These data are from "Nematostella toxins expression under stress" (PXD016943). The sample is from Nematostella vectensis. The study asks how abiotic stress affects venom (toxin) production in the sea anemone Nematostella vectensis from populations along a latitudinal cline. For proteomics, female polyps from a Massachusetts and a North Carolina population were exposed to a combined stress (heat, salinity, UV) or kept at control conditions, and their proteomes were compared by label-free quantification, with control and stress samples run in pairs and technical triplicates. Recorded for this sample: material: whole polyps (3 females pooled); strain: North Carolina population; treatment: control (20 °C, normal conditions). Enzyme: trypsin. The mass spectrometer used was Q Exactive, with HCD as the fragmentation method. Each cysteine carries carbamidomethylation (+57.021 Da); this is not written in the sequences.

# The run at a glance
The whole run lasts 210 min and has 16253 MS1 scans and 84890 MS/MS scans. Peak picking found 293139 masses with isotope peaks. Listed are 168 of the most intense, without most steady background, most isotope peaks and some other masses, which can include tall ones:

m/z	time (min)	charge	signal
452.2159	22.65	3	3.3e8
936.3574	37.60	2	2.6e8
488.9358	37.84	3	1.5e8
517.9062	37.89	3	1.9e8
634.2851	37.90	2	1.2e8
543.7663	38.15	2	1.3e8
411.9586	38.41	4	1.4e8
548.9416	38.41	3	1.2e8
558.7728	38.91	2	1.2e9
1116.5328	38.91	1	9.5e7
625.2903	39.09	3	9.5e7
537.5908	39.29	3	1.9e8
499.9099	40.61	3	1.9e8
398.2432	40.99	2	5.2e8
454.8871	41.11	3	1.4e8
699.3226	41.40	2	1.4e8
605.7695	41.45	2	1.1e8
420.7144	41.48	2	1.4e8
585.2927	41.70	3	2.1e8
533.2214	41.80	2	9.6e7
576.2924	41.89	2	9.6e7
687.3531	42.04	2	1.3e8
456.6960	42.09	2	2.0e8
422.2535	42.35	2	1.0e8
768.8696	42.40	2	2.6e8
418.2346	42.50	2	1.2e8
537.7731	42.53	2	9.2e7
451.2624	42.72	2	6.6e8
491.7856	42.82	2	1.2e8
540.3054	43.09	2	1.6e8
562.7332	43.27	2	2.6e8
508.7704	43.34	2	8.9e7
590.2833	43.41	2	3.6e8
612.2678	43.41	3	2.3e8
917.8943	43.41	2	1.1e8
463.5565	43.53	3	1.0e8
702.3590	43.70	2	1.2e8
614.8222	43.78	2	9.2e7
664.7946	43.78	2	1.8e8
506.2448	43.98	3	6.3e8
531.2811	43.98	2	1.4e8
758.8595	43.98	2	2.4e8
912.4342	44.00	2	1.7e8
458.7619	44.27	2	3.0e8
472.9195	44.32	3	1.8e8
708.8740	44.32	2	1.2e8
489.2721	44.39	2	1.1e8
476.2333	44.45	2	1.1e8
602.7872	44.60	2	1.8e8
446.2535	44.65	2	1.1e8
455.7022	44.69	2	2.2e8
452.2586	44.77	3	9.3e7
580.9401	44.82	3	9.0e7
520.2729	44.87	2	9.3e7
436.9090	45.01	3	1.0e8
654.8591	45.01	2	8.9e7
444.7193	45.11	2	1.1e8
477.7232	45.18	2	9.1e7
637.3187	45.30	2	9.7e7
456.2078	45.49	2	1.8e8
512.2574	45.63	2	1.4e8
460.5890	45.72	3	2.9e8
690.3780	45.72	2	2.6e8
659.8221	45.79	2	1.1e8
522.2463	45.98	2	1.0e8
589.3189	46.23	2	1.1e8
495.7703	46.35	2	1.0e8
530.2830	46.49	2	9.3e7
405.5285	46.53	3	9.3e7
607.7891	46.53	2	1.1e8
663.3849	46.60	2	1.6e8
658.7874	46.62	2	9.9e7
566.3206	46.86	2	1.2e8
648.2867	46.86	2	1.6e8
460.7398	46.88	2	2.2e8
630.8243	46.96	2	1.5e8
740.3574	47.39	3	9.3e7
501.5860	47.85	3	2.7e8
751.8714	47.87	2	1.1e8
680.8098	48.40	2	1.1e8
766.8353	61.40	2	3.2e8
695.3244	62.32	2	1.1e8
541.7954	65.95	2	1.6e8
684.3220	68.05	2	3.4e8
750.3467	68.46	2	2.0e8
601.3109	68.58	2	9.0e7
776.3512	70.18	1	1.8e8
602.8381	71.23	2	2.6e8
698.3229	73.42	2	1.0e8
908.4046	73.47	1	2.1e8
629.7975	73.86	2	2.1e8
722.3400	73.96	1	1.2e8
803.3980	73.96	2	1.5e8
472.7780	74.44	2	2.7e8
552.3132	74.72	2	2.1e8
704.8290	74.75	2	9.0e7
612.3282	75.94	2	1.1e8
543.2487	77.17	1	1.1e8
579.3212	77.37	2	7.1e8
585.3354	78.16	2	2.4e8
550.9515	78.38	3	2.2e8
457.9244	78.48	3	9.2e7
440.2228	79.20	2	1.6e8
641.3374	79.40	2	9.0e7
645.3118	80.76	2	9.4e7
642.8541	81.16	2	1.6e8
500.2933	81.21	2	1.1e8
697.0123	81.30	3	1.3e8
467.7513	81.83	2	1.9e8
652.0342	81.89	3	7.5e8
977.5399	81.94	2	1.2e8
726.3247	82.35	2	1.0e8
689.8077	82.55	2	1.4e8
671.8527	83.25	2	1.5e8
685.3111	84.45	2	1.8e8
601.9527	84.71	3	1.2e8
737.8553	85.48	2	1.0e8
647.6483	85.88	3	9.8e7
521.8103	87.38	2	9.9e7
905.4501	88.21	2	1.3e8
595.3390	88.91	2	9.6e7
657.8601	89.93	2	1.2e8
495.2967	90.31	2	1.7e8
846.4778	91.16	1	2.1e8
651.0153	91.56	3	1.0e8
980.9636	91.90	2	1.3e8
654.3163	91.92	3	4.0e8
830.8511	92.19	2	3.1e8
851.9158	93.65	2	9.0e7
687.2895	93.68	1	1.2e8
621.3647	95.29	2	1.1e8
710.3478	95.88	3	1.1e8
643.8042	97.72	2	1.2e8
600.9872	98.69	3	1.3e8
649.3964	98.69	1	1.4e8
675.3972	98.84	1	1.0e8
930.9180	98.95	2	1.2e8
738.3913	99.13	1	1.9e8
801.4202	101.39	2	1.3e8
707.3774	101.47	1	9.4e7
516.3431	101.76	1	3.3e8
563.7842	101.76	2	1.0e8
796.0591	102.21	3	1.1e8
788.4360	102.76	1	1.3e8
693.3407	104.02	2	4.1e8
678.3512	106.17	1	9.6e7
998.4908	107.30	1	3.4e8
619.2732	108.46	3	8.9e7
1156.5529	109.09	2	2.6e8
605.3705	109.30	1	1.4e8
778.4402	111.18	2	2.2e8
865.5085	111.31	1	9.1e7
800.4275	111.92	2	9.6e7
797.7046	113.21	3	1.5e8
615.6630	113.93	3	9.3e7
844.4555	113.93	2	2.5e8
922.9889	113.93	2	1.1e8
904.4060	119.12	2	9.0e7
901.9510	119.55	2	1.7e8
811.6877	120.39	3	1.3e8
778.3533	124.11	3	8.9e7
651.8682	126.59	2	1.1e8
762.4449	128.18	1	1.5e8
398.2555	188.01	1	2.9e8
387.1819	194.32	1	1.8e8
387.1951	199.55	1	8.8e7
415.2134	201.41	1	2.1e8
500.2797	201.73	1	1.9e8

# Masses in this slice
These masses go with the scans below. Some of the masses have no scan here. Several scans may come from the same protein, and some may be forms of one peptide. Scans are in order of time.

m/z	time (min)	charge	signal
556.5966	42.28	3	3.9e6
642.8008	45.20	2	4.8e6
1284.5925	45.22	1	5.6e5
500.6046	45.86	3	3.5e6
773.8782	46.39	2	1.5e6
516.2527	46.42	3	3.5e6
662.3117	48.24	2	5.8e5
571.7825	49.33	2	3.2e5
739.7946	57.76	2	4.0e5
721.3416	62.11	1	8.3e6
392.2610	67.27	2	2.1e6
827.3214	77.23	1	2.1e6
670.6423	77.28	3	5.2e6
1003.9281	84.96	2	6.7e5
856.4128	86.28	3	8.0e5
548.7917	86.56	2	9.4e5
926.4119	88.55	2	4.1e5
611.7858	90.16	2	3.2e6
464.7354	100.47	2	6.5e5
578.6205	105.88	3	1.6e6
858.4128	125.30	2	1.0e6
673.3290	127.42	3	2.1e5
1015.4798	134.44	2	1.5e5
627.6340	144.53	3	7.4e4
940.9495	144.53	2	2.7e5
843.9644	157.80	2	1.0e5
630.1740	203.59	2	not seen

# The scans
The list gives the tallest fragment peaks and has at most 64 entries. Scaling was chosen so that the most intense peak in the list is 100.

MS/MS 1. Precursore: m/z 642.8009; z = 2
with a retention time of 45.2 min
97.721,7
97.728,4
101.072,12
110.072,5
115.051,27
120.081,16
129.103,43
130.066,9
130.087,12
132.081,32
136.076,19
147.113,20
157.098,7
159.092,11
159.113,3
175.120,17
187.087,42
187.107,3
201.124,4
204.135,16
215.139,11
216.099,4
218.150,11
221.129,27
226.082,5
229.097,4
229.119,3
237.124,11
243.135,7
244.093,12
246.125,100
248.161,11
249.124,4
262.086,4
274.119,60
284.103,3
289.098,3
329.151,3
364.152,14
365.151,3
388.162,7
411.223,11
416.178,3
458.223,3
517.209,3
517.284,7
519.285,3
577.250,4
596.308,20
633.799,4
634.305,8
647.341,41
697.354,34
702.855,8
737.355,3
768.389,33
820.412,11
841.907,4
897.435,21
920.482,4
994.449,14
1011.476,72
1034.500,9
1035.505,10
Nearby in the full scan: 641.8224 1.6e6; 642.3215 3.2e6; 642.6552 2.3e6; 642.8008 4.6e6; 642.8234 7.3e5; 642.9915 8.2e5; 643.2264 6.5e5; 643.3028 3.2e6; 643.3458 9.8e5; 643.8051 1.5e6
Putative peptide: SWNEATGQYTK (prob. 99%)
Protein: Guanylate-binding protein (NEMVEDRAFT_v1g200212, A7RPM0)
Marked peaks: Imm-Q at 101.07; y1-H2O at 129.10; y1-NH3 at 130.09; Imm-Y at 136.08; y1 at 147.11; Imm-W at 159.09; int(NE-CO) at 216.10; int(NE-H2O) at 226.08; int(NE) at 244.09; a2 at 246.13; y2 at 248.16; b2 at 274.12; b3 at 388.16; y3 at 411.22; int(NEAT) at 416.18; b4 at 517.21; y5 at 596.31; parent-H2O++ at 633.80; y6 at 697.35; y7 at 768.39; y8 at 897.44; y9-NH3 at 994.45; y9 at 1011.48

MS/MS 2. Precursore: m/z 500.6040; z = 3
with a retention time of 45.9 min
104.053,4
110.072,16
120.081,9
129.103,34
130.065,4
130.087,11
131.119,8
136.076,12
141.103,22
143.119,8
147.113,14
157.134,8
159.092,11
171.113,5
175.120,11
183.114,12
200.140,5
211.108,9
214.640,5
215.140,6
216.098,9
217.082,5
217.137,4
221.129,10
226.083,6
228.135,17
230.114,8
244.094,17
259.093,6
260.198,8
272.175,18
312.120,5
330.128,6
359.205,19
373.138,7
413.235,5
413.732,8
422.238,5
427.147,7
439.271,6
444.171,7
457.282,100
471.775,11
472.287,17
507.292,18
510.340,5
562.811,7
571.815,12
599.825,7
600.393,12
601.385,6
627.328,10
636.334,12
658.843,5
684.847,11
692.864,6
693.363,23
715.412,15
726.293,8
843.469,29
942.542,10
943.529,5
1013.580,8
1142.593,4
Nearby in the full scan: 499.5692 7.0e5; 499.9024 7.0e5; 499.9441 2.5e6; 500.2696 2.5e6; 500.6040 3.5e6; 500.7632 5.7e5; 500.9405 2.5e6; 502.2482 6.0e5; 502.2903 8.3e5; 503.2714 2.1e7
Putative peptide: INEEAVQDKLSPR with an M+1 precursor (prob. 99%)
Protein: Guanylate-binding protein (NEMVEDRAFT_v1g200212, A7RPM0)
Marked peaks: y1 at 175.12; a2 at 200.14; b2-NH3 at 211.11; b2 at 228.14; y2 at 272.18; int(EEA-H2O) at 312.12; int(EEA) at 330.13; y3 at 359.21; int(NEE) at 373.14; y7-H2O++ at 413.24; y7-NH3++ at 413.73; y7++ at 422.24; int(NEEA) at 444.17; y8++ at 471.78; y4 at 472.29; y9++ at 507.29; y10-H2O++ at 562.81; y10++ at 571.82; y5 at 600.39; y11-H2O++ at 627.33; y11++ at 636.33; y12-NH3++ at 684.85; y12++ at 693.36; y6 at 715.41; y7 at 843.47; y8 at 942.54; y9 at 1013.58

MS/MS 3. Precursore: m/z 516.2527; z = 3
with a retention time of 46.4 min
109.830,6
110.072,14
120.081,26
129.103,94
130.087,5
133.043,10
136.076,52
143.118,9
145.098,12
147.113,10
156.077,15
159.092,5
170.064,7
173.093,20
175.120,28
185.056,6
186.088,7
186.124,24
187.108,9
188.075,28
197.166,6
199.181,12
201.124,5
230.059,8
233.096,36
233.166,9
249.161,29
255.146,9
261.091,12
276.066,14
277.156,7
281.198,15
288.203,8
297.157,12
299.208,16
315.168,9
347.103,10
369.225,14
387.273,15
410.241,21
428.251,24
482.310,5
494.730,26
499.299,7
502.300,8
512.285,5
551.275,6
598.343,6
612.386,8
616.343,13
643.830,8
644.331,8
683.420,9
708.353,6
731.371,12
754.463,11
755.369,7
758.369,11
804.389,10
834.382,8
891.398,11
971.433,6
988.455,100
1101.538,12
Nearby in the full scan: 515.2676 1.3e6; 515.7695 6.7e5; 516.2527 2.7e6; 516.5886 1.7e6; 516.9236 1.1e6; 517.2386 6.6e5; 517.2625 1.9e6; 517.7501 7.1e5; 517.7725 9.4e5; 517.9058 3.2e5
Putative peptide: MEGKLPCDNDVIR (prob. 99%)
Protein: Guanylate-binding protein (NEMVEDRAFT_v1g200212, A7RPM0)
Marked peaks: Imm-C(cam) at 133.04; y1 at 175.12; a2 at 233.10; b2 at 261.09; y2 at 288.20; int(EGK-H2O) at 297.16; int(GKL) at 299.21; int(EGK) at 315.17; y3 at 387.27; int(EGKL) at 428.25; y8++ at 494.73; y4 at 502.30; y9++ at 551.28; y5 at 616.34; y11++ at 643.83; y11++ 13C at 644.33; y12++ at 708.35; y6 at 731.37; y7 at 891.40; y8-NH3 at 971.43; y8 at 988.46; y9 at 1101.54

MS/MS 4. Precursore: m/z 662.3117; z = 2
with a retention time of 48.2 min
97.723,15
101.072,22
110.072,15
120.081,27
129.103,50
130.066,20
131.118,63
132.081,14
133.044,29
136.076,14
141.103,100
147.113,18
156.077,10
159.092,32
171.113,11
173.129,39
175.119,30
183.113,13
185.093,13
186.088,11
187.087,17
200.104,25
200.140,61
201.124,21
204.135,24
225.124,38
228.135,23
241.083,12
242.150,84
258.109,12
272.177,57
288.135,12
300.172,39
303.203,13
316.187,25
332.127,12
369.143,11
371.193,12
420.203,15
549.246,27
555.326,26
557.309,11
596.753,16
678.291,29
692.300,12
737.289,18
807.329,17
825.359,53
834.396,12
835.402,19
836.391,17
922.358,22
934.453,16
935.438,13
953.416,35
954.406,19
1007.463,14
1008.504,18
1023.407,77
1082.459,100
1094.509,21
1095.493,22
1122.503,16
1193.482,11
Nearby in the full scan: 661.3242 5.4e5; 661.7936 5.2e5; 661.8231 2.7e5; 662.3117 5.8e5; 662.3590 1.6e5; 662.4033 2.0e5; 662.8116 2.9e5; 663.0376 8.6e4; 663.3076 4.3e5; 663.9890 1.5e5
Putative peptide: LQEQFEENMR (prob. 99%)
Protein: Guanylate-binding protein (NEMVEDRAFT_v1g200212, A7RPM0)
Marked peaks: Imm-Q at 101.07; Imm-F at 120.08; y1 at 175.12; b2-NH3 at 225.12; b2 at 242.15; b3 at 371.19; y3 at 420.20; y4 at 549.25; y9-H2O++ at 596.75; y5 at 678.29; y6 at 825.36; y7 at 953.42; y8 at 1082.46; y9-NH3 at 1193.48

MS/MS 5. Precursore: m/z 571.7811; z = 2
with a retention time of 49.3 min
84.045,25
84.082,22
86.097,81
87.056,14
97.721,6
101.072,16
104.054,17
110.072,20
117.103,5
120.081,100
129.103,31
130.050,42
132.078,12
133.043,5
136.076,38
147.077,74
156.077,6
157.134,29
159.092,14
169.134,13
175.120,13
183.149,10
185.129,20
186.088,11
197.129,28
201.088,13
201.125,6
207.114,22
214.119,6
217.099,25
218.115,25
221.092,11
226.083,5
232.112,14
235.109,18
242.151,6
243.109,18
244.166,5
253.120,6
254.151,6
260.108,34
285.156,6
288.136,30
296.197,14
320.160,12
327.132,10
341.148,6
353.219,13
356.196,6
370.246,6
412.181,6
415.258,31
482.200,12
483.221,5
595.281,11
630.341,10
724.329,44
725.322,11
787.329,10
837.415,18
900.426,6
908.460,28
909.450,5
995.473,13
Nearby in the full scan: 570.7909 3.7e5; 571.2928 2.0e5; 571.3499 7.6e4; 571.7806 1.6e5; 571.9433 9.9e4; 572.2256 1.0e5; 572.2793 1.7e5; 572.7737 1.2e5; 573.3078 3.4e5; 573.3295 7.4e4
Putative peptide: FSAIEQEYR (prob. 99%)
Protein: Guanylate-binding protein (NEMVEDRAFT_v1g200212, A7RPM0)
Marked peaks: Imm-E-H2O at 84.05; Imm-L/I at 86.10; Imm-Q at 101.07; Imm-F at 120.08; Imm-Y at 136.08; y1 at 175.12; a2 at 207.11; b2-H2O at 217.10; b2 at 235.11; b3-H2O at 288.14; y4 at 595.28; y5 at 724.33; y6 at 837.42; y7 at 908.46; y8 at 995.47

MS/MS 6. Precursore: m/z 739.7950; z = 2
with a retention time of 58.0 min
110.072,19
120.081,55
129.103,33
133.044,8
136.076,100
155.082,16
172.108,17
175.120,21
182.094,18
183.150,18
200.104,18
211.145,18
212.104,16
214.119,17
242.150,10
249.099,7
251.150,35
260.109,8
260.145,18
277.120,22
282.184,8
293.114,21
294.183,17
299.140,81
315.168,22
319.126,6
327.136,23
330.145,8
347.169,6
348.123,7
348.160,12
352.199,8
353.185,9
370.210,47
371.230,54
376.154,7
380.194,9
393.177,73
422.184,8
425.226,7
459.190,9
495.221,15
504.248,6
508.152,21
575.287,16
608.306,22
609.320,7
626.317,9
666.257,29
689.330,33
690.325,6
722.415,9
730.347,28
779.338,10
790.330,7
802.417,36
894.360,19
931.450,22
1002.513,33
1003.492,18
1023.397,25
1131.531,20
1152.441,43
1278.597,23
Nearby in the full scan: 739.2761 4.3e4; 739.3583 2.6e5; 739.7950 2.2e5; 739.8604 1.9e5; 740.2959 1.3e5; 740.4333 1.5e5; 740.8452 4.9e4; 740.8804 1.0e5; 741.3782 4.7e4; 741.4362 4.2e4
Putative peptide: YYEEDLEDSCR (prob. 99%)
Protein: AIG1-type G domain-containing protein (NEMVEDRAFT_v1g208361, A7S8D1)
Marked peaks: Imm-C(cam) at 133.04; Imm-Y at 136.08; y1 at 175.12; a2 at 299.14; b2 at 327.14; y3 at 422.18; y5 at 666.26; y6 at 779.34; y7 at 894.36; y8 at 1023.40; y9 at 1152.44

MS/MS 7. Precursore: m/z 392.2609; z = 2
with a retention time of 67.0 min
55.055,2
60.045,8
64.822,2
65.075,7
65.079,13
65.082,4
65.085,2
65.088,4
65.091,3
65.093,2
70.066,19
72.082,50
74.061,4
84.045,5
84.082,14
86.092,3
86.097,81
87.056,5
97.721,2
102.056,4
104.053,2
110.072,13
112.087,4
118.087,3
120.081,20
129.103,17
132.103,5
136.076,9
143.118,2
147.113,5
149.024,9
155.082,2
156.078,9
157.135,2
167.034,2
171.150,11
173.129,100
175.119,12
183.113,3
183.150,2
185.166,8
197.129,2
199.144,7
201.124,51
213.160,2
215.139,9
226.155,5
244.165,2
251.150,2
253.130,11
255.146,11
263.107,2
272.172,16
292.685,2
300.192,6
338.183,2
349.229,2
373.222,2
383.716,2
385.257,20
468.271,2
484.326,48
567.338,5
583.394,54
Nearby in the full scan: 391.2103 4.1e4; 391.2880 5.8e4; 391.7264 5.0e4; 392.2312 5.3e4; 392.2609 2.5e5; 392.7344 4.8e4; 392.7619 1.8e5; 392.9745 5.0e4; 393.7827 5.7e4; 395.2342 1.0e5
Putative peptide: SLVVIPR (prob. 90%)
Protein: Guanylate-binding protein (NEMVEDRAFT_v1g200212, A7RPM0)
Marked peaks: a1 at 60.05; Imm-P at 70.07; Imm-V at 72.08; Imm-L/I at 86.10; Imm-R-NH3 at 112.09; int(VV-CO) at 171.15; a2 at 173.13; y1 at 175.12; b2-H2O at 183.11; int(LV-CO) at 185.17; int(VV) at 199.14; b2 at 201.12; int(LV) at 213.16; y2-NH3 at 255.15; y2 at 272.17; b3 at 300.19; y3 at 385.26; y4 at 484.33; y5 at 583.39

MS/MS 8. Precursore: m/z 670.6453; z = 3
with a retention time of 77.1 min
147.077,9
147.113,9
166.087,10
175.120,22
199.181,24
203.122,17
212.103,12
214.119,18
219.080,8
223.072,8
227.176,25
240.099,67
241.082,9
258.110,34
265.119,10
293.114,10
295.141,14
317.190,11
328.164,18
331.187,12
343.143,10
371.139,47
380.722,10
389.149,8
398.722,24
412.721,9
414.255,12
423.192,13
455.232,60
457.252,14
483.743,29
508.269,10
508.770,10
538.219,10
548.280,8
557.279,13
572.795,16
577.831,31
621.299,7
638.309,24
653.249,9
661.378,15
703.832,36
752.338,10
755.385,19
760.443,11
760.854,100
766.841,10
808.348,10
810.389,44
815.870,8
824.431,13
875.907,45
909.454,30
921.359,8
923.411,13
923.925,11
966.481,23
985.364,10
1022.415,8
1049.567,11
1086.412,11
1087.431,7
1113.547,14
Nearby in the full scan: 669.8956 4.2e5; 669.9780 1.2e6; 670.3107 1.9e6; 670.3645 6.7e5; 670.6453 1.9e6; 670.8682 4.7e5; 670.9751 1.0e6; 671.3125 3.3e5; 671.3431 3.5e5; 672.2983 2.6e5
Putative peptide: EQMVNMMEANQEELRR with an M+2 precursor (prob. 99%)
Protein: Guanylate-binding protein (NEMVEDRAFT_v1g200212, A7RPM0)
Marked peaks: y1 at 175.12; b2-H2O at 240.10; b2-NH3 at 241.08; b2 at 258.11; b3-H2O at 371.14; b3 at 389.15; y8++ at 508.27; y8++ 13C at 508.77; y9++ at 572.80; y10++ at 638.31; y11++ at 703.83; y12-NH3++ at 752.34; y12++ at 760.85; y13++ at 810.39; y14++ at 875.91

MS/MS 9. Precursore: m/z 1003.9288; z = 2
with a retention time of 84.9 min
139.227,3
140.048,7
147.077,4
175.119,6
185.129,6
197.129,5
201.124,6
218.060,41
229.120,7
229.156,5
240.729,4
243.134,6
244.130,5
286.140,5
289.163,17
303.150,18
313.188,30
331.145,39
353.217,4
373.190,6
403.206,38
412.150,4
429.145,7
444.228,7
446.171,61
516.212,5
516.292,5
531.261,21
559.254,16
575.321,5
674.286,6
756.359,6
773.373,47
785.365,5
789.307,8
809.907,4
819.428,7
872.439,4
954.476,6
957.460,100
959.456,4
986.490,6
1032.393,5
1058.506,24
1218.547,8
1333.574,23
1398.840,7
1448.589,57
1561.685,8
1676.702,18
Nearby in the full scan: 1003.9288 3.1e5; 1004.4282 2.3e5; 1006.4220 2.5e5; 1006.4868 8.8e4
Putative peptide: CGIDIDDCTPSPCINGGR (prob. 99%)
Protein: EGF-like domain-containing protein (NEMVEDRAFT_v1g103841, A7S431)
Marked peaks: y1 at 175.12; int(ID-CO) at 201.12; b2 at 218.06; int(ID) at 229.12; int(GID) at 286.14; y3 at 289.16; a3 at 303.15; b3 at 331.15; y4 at 403.21; b4 at 446.17; y5 at 516.29; a5 at 531.26; b5 at 559.25; b6 at 674.29; y7 at 773.37; b7 at 789.31; y9 at 957.46; y10 at 1058.51; y11 at 1218.55; y12 at 1333.57; y13 at 1448.59; y14 at 1561.69; y15 at 1676.70

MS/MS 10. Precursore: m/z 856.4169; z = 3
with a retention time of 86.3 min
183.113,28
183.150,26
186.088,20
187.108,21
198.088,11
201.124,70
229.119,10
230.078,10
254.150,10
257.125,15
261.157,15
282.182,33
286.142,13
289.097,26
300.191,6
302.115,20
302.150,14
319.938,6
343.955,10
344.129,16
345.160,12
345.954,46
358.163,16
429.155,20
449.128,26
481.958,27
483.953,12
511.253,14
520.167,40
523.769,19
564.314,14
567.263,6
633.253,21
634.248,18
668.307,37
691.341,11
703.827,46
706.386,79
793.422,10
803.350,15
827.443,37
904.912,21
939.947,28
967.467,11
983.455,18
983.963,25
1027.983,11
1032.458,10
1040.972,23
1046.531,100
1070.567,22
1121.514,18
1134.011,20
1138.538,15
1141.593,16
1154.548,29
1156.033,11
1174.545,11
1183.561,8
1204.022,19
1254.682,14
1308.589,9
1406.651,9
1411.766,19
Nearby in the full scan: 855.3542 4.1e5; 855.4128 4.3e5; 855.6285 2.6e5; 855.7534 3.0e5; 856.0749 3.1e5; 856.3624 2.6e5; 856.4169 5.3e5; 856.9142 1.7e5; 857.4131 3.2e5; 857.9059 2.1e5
Putative peptide: VTVWDSPGLQDGHHEDEVYLNR with an M+1 precursor (prob. 90%)
Protein: AIG1-type G domain-containing protein (NEMVEDRAFT_v1g208361, A7S8D1)
Marked peaks: b2-H2O at 183.11; b2 at 201.12; b3-H2O at 282.18; b3 at 300.19; y6 at 793.42; y16++ at 939.95; y17++ at 983.46; y17++ 13C at 983.96; y18-NH3++ at 1032.46; y18++ at 1040.97; y19++ at 1134.01; y9 at 1174.55; y20++ at 1183.56

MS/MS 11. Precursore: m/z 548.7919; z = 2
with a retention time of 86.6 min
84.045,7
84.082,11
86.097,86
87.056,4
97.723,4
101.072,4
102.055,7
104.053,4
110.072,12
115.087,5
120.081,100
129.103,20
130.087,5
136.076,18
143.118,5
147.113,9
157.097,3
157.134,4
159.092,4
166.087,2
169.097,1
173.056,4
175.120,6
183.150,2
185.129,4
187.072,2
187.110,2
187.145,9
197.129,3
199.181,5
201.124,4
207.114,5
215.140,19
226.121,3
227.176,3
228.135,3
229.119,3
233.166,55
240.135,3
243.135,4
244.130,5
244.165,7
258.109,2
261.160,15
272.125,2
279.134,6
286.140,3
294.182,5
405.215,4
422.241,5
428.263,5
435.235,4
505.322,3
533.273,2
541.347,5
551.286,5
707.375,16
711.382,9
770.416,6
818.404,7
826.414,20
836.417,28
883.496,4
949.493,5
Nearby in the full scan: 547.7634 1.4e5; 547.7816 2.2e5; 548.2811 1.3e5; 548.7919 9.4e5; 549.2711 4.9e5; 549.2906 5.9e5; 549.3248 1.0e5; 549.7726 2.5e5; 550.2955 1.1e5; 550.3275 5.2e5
Putative peptide: FLEGVEQFK (prob. 99%)
Protein: Guanylate-binding protein (NEMVEDRAFT_v1g200212, A7RPM0)
Marked peaks: Imm-E-H2O at 84.05; Imm-K-NH3 at 84.08; Imm-L/I at 86.10; Imm-Q at 101.07; Imm-E at 102.06; Imm-F at 120.08; y1-H2O at 129.10; y1-NH3 at 130.09; y1 at 147.11; int(GV) at 157.10; int(EG) at 187.07; int(VE-CO) at 201.12; int(LE-CO) at 215.14; int(VE) at 229.12; a2 at 233.17; int(LE) at 243.14; int(EQ) at 258.11; b2 at 261.16; int(EGV) at 286.14; y2 at 294.18; y3-NH3 at 405.22; y3 at 422.24; y4-H2O at 533.27; y4 at 551.29; y6 at 707.38; y7-H2O at 818.40; y7 at 836.42; y8 at 949.49

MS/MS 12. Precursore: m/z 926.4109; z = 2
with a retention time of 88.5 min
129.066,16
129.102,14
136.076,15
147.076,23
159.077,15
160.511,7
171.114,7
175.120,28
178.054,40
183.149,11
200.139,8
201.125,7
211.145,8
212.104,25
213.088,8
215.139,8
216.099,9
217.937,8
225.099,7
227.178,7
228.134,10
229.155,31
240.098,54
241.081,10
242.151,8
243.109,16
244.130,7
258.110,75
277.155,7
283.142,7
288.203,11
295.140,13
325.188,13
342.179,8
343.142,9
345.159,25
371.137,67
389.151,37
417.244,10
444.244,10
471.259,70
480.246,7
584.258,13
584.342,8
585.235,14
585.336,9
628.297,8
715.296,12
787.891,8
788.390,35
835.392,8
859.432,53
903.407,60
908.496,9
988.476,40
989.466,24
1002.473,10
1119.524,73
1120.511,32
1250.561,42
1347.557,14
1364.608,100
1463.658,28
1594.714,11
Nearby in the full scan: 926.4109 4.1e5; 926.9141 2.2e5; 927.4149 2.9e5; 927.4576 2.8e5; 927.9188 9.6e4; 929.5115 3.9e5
Putative peptide: EQMVNMMEANQEELR (prob. 99%)
Protein: Guanylate-binding protein (NEMVEDRAFT_v1g200212, A7RPM0)
Marked peaks: y1 at 175.12; b2-H2O at 240.10; b2-NH3 at 241.08; int(NQ) at 243.11; b2 at 258.11; y2 at 288.20; int(MVN) at 345.16; b3-H2O at 371.14; b3 at 389.15; y3 at 417.24; b5-H2O at 584.26; b5-NH3 at 585.24; b6-H2O at 715.30; y6 at 788.39; y7 at 859.43; y8 at 988.48; y9 at 1119.52; y10 at 1250.56; y11-NH3 at 1347.56; y11 at 1364.61; y12 at 1463.66; y13 at 1594.71

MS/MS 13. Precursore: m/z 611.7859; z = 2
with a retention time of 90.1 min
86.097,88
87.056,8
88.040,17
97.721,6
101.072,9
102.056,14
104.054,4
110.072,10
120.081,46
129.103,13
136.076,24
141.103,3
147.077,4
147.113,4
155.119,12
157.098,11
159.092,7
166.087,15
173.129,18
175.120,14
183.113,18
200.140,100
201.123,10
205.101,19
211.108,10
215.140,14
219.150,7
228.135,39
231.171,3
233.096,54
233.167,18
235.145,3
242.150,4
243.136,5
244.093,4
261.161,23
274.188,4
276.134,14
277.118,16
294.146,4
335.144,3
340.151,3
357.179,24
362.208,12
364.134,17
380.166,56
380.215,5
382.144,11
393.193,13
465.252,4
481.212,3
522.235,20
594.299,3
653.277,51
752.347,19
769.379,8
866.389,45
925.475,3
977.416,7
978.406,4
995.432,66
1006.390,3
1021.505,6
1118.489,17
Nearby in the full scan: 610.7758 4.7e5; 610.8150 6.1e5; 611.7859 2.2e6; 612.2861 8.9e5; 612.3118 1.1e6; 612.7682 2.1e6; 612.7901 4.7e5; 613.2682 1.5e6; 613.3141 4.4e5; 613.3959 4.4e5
Putative peptide: NLENVMESMR (prob. 99%)
Protein: Guanylate-binding protein (NEMVEDRAFT_v1g200212, A7RPM0)
Marked peaks: Imm-L/I at 86.10; a1 at 87.06; Imm-E at 102.06; Imm-M at 104.05; y1 at 175.12; a2 at 200.14; b2-NH3 at 211.11; int(LE-CO) at 215.14; b2 at 228.14; int(LE) at 243.14; int(EN) at 244.09; b3-NH3 at 340.15; b3 at 357.18; y3 at 393.19; y4 at 522.24; y5 at 653.28; y6 at 752.35; y7 at 866.39; y8-H2O at 977.42; y8-NH3 at 978.41; y8 at 995.43

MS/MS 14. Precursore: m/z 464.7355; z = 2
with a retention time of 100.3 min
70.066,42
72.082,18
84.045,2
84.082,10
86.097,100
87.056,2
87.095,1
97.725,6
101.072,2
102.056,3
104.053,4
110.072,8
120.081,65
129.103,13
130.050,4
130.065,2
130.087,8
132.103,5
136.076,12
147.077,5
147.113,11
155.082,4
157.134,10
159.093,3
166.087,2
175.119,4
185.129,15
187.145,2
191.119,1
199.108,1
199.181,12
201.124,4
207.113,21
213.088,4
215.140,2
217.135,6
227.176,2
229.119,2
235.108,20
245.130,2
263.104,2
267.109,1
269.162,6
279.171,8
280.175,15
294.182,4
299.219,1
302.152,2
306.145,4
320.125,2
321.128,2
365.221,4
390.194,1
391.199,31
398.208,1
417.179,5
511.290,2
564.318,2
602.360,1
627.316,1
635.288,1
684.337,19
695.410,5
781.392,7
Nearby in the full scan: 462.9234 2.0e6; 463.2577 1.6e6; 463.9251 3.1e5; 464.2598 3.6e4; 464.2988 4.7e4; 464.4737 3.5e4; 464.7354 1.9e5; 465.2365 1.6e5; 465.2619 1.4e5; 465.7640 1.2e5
Putative peptide: FPGFDAFK (prob. 98%)
Protein: Guanylate-binding protein (NEMVEDRAFT_v1g200212, A7RPM0)
Marked peaks: Imm-P at 70.07; Imm-K-NH3 at 84.08; Imm-F at 120.08; y1-H2O at 129.10; y1-NH3 at 130.09; y1 at 147.11; a2 at 217.14; b2 at 245.13; y2 at 294.18; b3 at 302.15; int(GFD) at 320.13; y3 at 365.22; y7++ at 391.20; int(PGFD) at 417.18; y5 at 627.32; b6 at 635.29; y6 at 684.34; y7 at 781.39

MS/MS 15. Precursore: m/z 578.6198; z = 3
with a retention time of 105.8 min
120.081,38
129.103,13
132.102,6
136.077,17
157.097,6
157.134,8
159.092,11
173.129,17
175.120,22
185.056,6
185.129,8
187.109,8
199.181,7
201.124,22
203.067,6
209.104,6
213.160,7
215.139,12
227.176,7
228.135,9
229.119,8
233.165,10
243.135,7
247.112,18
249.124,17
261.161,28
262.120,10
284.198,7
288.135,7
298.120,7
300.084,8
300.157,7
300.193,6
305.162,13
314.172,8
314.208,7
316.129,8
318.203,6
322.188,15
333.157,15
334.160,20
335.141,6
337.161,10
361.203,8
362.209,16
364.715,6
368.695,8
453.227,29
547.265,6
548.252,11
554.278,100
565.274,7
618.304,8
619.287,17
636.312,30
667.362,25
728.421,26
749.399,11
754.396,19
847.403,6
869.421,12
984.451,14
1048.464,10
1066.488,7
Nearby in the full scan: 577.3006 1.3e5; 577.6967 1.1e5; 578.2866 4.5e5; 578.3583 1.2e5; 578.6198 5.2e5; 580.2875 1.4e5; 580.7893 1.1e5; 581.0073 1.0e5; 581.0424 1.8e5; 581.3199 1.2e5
Putative peptide: QAHLDALDDSLTMFR with an M+1 precursor (prob. 99%)
Protein: Guanylate-binding protein (NEMVEDRAFT_v1g200212, A7RPM0)
Marked peaks: Imm-F at 120.08; int(AL-CO) at 157.13; int(SL-CO) at 173.13; y1 at 175.12; int(DS-H2O) at 185.06; int(AL) at 185.13; int(SL) at 201.12; int(DS) at 203.07; int(AH) at 209.10; int(LT) at 215.14; int(LD) at 229.12; int(LDA) at 300.16; y2-NH3 at 305.16; y2 at 322.19; b3 at 337.16; y6-H2O++ at 368.70; y3 at 453.23; b5-H2O at 547.27; b5-NH3 at 548.25; y4 at 554.28; b5 at 565.27; b6-H2O at 618.30; b6-NH3 at 619.29; b6 at 636.31; y5 at 667.36; b7 at 749.40; y6 at 754.40; b8-NH3 at 847.40; y7 at 869.42; y8 at 984.45; b10-H2O at 1048.46; b10 at 1066.49

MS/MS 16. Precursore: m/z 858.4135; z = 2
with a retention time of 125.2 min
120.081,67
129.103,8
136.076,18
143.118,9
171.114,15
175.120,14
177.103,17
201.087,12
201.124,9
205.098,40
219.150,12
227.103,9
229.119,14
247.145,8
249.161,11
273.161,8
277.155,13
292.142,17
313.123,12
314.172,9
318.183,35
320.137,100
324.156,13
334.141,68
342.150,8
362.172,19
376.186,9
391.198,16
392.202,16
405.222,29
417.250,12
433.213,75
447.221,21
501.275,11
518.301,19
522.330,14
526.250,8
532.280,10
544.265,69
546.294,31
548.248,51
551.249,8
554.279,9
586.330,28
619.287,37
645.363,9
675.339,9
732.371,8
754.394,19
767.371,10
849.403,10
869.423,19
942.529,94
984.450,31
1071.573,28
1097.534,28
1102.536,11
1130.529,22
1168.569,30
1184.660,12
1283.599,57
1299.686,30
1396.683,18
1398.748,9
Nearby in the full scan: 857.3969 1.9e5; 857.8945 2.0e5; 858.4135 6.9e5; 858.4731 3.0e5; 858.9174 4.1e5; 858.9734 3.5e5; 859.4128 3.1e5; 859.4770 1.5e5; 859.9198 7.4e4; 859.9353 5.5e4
Putative peptide: (-17.03)-QAHLDALDDSLTMFR (prob. 99%)
Protein: Guanylate-binding protein (NEMVEDRAFT_v1g200212, A7RPM0)
Marked peaks: Imm-F at 120.08; y1 at 175.12; int(SL) at 201.12; int(LD) at 229.12; a3 at 292.14; b3 at 320.14; int(SLTM) at 433.21; b5 at 548.25; y4 at 554.28; b6 at 619.29; b7 at 732.37; y6 at 754.39; y13++ at 767.37; parent-H2O++ at 849.40; y7 at 869.42; y8 at 984.45; y9 at 1097.53; y10 at 1168.57; y11 at 1283.60; y12 at 1396.68

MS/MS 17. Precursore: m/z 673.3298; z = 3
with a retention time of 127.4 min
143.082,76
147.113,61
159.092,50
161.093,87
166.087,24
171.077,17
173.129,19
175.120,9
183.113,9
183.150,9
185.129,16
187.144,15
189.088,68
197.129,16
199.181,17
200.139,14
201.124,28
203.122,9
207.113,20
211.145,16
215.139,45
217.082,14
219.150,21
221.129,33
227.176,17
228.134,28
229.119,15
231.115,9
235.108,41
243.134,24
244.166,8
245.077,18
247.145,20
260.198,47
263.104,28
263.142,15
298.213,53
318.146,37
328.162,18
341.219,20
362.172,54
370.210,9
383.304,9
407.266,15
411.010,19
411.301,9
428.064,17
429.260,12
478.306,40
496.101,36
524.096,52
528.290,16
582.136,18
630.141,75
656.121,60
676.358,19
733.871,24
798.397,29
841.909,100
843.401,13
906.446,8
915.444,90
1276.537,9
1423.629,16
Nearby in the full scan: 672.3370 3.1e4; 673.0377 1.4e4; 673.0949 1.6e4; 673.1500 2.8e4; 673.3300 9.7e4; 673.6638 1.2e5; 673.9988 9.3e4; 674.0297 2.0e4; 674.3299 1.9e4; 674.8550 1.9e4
Putative peptide: STFSEDCIRDLTDAFLK (prob. 99%)
Protein: Steroid 21-hydroxylase (NEMVEDRAFT_v1g206900, A7S507)
Marked peaks: y1 at 147.11; a2 at 161.09; b2-H2O at 171.08; b2 at 189.09; y2 at 260.20; b3-H2O at 318.15; y3 at 407.27; y4 at 478.31; y11++ at 676.36; y12++ at 733.87; y13++ at 798.40; y14++ at 841.91; y15-H2O++ at 906.45; y15++ at 915.44

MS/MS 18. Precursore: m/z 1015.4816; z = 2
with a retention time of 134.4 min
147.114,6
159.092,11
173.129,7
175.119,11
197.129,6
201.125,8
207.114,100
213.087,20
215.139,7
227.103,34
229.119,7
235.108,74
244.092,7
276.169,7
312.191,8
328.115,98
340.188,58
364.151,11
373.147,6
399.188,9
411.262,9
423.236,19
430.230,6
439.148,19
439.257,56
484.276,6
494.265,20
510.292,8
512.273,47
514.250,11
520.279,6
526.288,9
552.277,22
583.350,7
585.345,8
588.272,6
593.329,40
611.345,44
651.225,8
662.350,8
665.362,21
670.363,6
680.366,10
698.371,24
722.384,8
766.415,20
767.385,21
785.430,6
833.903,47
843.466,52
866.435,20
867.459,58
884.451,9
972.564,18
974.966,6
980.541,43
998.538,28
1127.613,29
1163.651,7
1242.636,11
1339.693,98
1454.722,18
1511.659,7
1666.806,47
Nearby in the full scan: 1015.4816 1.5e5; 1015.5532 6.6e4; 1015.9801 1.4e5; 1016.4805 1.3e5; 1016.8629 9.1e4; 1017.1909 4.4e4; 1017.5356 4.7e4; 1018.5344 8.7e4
Putative peptide: SFEPDDPDFLTTLEFTR (prob. 99%)
Protein: Steroid 21-hydroxylase (NEMVEDRAFT_v1g206900, A7S507)
Marked peaks: y1 at 175.12; int(LT-H2O) at 197.13; a2 at 207.11; int(PD) at 213.09; int(LT) at 215.14; int(EP) at 227.10; b2 at 235.11; y2 at 276.17; int(PDD) at 328.12; b3 at 364.15; y3 at 423.24; y4 at 552.28; y5 at 665.36; y6 at 766.42; y14++ at 833.90; y7 at 867.46; y8 at 980.54; y9 at 1127.61; y10 at 1242.64; y11 at 1339.69; y12 at 1454.72; y14 at 1666.81

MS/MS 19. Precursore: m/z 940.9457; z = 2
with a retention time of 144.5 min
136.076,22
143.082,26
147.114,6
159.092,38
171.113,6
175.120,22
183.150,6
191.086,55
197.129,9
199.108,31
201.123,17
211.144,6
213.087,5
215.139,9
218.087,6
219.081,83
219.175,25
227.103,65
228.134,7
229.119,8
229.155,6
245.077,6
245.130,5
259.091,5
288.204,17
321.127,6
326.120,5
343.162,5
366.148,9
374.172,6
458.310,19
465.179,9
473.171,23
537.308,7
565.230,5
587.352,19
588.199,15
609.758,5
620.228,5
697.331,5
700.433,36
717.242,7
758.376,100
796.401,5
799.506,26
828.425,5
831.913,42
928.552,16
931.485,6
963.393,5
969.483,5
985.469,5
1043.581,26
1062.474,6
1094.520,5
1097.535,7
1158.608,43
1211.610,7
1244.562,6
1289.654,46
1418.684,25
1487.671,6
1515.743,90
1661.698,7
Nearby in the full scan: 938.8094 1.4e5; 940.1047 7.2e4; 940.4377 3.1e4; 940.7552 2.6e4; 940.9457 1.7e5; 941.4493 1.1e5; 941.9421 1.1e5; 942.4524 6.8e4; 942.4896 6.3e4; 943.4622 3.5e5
Putative peptide: SMFPEMDDEVIEAVLR (prob. 99%)
Protein: CUE domain-containing protein (NEMVEDRAFT_v1g229377, A7S4P0)
Marked peaks: int(AV) at 171.11; y1 at 175.12; a2 at 191.09; int(PE-CO) at 199.11; int(EV-CO) at 201.12; b2 at 219.08; int(PE) at 227.10; int(EV) at 229.12; int(DE) at 245.08; int(FP) at 245.13; y2 at 288.20; b3 at 366.15; int(FPE) at 374.17; y4 at 458.31; int(PEMD) at 473.17; y5 at 587.35; int(PEMDD) at 588.20; y6 at 700.43; int(PEMDDE) at 717.24; y13++ at 758.38; y7 at 799.51; y14++ at 831.91; y8 at 928.55; y9 at 1043.58; y10 at 1158.61; y11 at 1289.65; y12 at 1418.68; y13 at 1515.74

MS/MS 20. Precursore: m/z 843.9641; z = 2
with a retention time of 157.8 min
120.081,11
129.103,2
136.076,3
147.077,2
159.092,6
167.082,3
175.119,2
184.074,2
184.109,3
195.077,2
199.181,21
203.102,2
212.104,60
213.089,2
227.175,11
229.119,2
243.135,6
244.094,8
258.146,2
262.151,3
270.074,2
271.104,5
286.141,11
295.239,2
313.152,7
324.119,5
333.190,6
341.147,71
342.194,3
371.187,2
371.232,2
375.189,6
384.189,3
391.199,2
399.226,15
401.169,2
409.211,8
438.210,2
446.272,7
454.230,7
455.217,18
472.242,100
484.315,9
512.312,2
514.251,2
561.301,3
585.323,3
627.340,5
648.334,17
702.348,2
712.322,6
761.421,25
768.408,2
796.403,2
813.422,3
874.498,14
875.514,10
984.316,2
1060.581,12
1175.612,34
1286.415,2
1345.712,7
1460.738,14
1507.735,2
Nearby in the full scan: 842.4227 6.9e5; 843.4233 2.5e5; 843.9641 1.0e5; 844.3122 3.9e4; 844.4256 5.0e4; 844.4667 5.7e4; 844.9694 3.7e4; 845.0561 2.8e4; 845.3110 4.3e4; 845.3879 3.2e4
Putative peptide: LLDGIDWIISDIASR (prob. 99%)
Protein: ADP-ribosylation factor-like protein 2 (NEMVEDRAFT_v1g131042, A7STE6)
Marked peaks: Imm-W at 159.09; y1 at 175.12; a2 at 199.18; b2 at 227.18; y2 at 262.15; int(LDG) at 286.14; y3 at 333.19; a4 at 371.23; b4 at 399.23; int(DGID) at 401.17; y4 at 446.27; a5 at 484.32; b5 at 512.31; y5 at 561.30; b6 at 627.34; y6 at 648.33; y7 at 761.42; b7 at 813.42; y8 at 874.50; y9 at 1060.58; y10 at 1175.61; y12 at 1345.71; y13 at 1460.74

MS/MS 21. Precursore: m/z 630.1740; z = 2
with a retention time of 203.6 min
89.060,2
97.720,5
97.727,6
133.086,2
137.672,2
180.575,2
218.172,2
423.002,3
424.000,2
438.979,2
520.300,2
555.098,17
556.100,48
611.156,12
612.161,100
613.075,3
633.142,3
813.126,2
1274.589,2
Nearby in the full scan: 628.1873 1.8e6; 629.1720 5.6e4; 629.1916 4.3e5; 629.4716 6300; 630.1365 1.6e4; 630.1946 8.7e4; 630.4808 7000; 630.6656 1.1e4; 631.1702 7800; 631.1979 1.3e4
Putative peptide: none found

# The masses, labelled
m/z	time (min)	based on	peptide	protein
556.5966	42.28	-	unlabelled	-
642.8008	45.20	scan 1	SWNEATGQYTK	Guanylate-binding protein (A7RPM0)
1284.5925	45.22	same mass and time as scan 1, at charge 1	SWNEATGQYTK	Guanylate-binding protein (A7RPM0)
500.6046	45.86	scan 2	INEEAVQDKLSPR with an M+1 precursor	Guanylate-binding protein (A7RPM0)
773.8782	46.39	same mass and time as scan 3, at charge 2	MEGKLPCDNDVIR	Guanylate-binding protein (A7RPM0)
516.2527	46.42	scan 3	MEGKLPCDNDVIR	Guanylate-binding protein (A7RPM0)
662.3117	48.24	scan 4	LQEQFEENMR	Guanylate-binding protein (A7RPM0)
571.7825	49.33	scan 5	FSAIEQEYR	Guanylate-binding protein (A7RPM0)
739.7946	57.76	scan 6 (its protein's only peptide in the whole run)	YYEEDLEDSCR	AIG1-type G domain-containing protein (A7S8D1) (rests on one peptide)
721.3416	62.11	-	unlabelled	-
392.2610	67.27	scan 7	SLVVIPR	Guanylate-binding protein (A7RPM0)
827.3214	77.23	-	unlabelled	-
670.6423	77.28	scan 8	EQMVNMMEANQEELRR with an M+2 precursor	Guanylate-binding protein (A7RPM0)
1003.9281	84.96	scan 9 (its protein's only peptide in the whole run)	CGIDIDDCTPSPCINGGR	EGF-like domain-containing protein (A7S431) (rests on one peptide)
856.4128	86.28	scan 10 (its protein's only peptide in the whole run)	VTVWDSPGLQDGHHEDEVYLNR with an M+1 precursor	AIG1-type G domain-containing protein (A7S8D1) (rests on one peptide)
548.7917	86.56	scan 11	FLEGVEQFK	Guanylate-binding protein (A7RPM0)
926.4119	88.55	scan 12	EQMVNMMEANQEELR	Guanylate-binding protein (A7RPM0)
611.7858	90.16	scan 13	NLENVMESMR	Guanylate-binding protein (A7RPM0)
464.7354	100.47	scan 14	FPGFDAFK	Guanylate-binding protein (A7RPM0)
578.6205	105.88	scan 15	QAHLDALDDSLTMFR with an M+1 precursor	Guanylate-binding protein (A7RPM0)
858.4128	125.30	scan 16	(-17.03)-QAHLDALDDSLTMFR	Guanylate-binding protein (A7RPM0)
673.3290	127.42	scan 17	STFSEDCIRDLTDAFLK	Steroid 21-hydroxylase (A7S507)
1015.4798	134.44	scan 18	SFEPDDPDFLTTLEFTR	Steroid 21-hydroxylase (A7S507)
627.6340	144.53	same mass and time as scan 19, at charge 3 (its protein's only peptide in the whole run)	SMFPEMDDEVIEAVLR	CUE domain-containing protein (A7S4P0) (rests on one peptide)
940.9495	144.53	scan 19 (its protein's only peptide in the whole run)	SMFPEMDDEVIEAVLR	CUE domain-containing protein (A7S4P0) (rests on one peptide)
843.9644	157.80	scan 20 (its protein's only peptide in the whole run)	LLDGIDWIISDIASR	ADP-ribosylation factor-like protein 2 (A7STE6) (rests on one peptide)
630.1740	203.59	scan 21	unlabelled	-

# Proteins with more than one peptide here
- Scans 1, 2, 3, 4, 5, 7, 8, 11, 12, 13, 14, 15 and 16: 12 peptides of Guanylate-binding protein (NEMVEDRAFT_v1g200212, A7RPM0). These scans cover residues 15-25, 32-38, 129-136, 150-171, 246-273, 350-358, 501-510, 514-529 and 540-549 of its 586 residues.
- Scans 6 and 10: 2 peptides of AIG1-type G domain-containing protein (NEMVEDRAFT_v1g208361, A7S8D1). These scans cover residues 12-22 and 74-95 of its 342 residues.
- Scans 17 and 18: 2 peptides of Steroid 21-hydroxylase (NEMVEDRAFT_v1g206900, A7S507). These scans cover residues 185-201 and 250-266 of its 494 residues.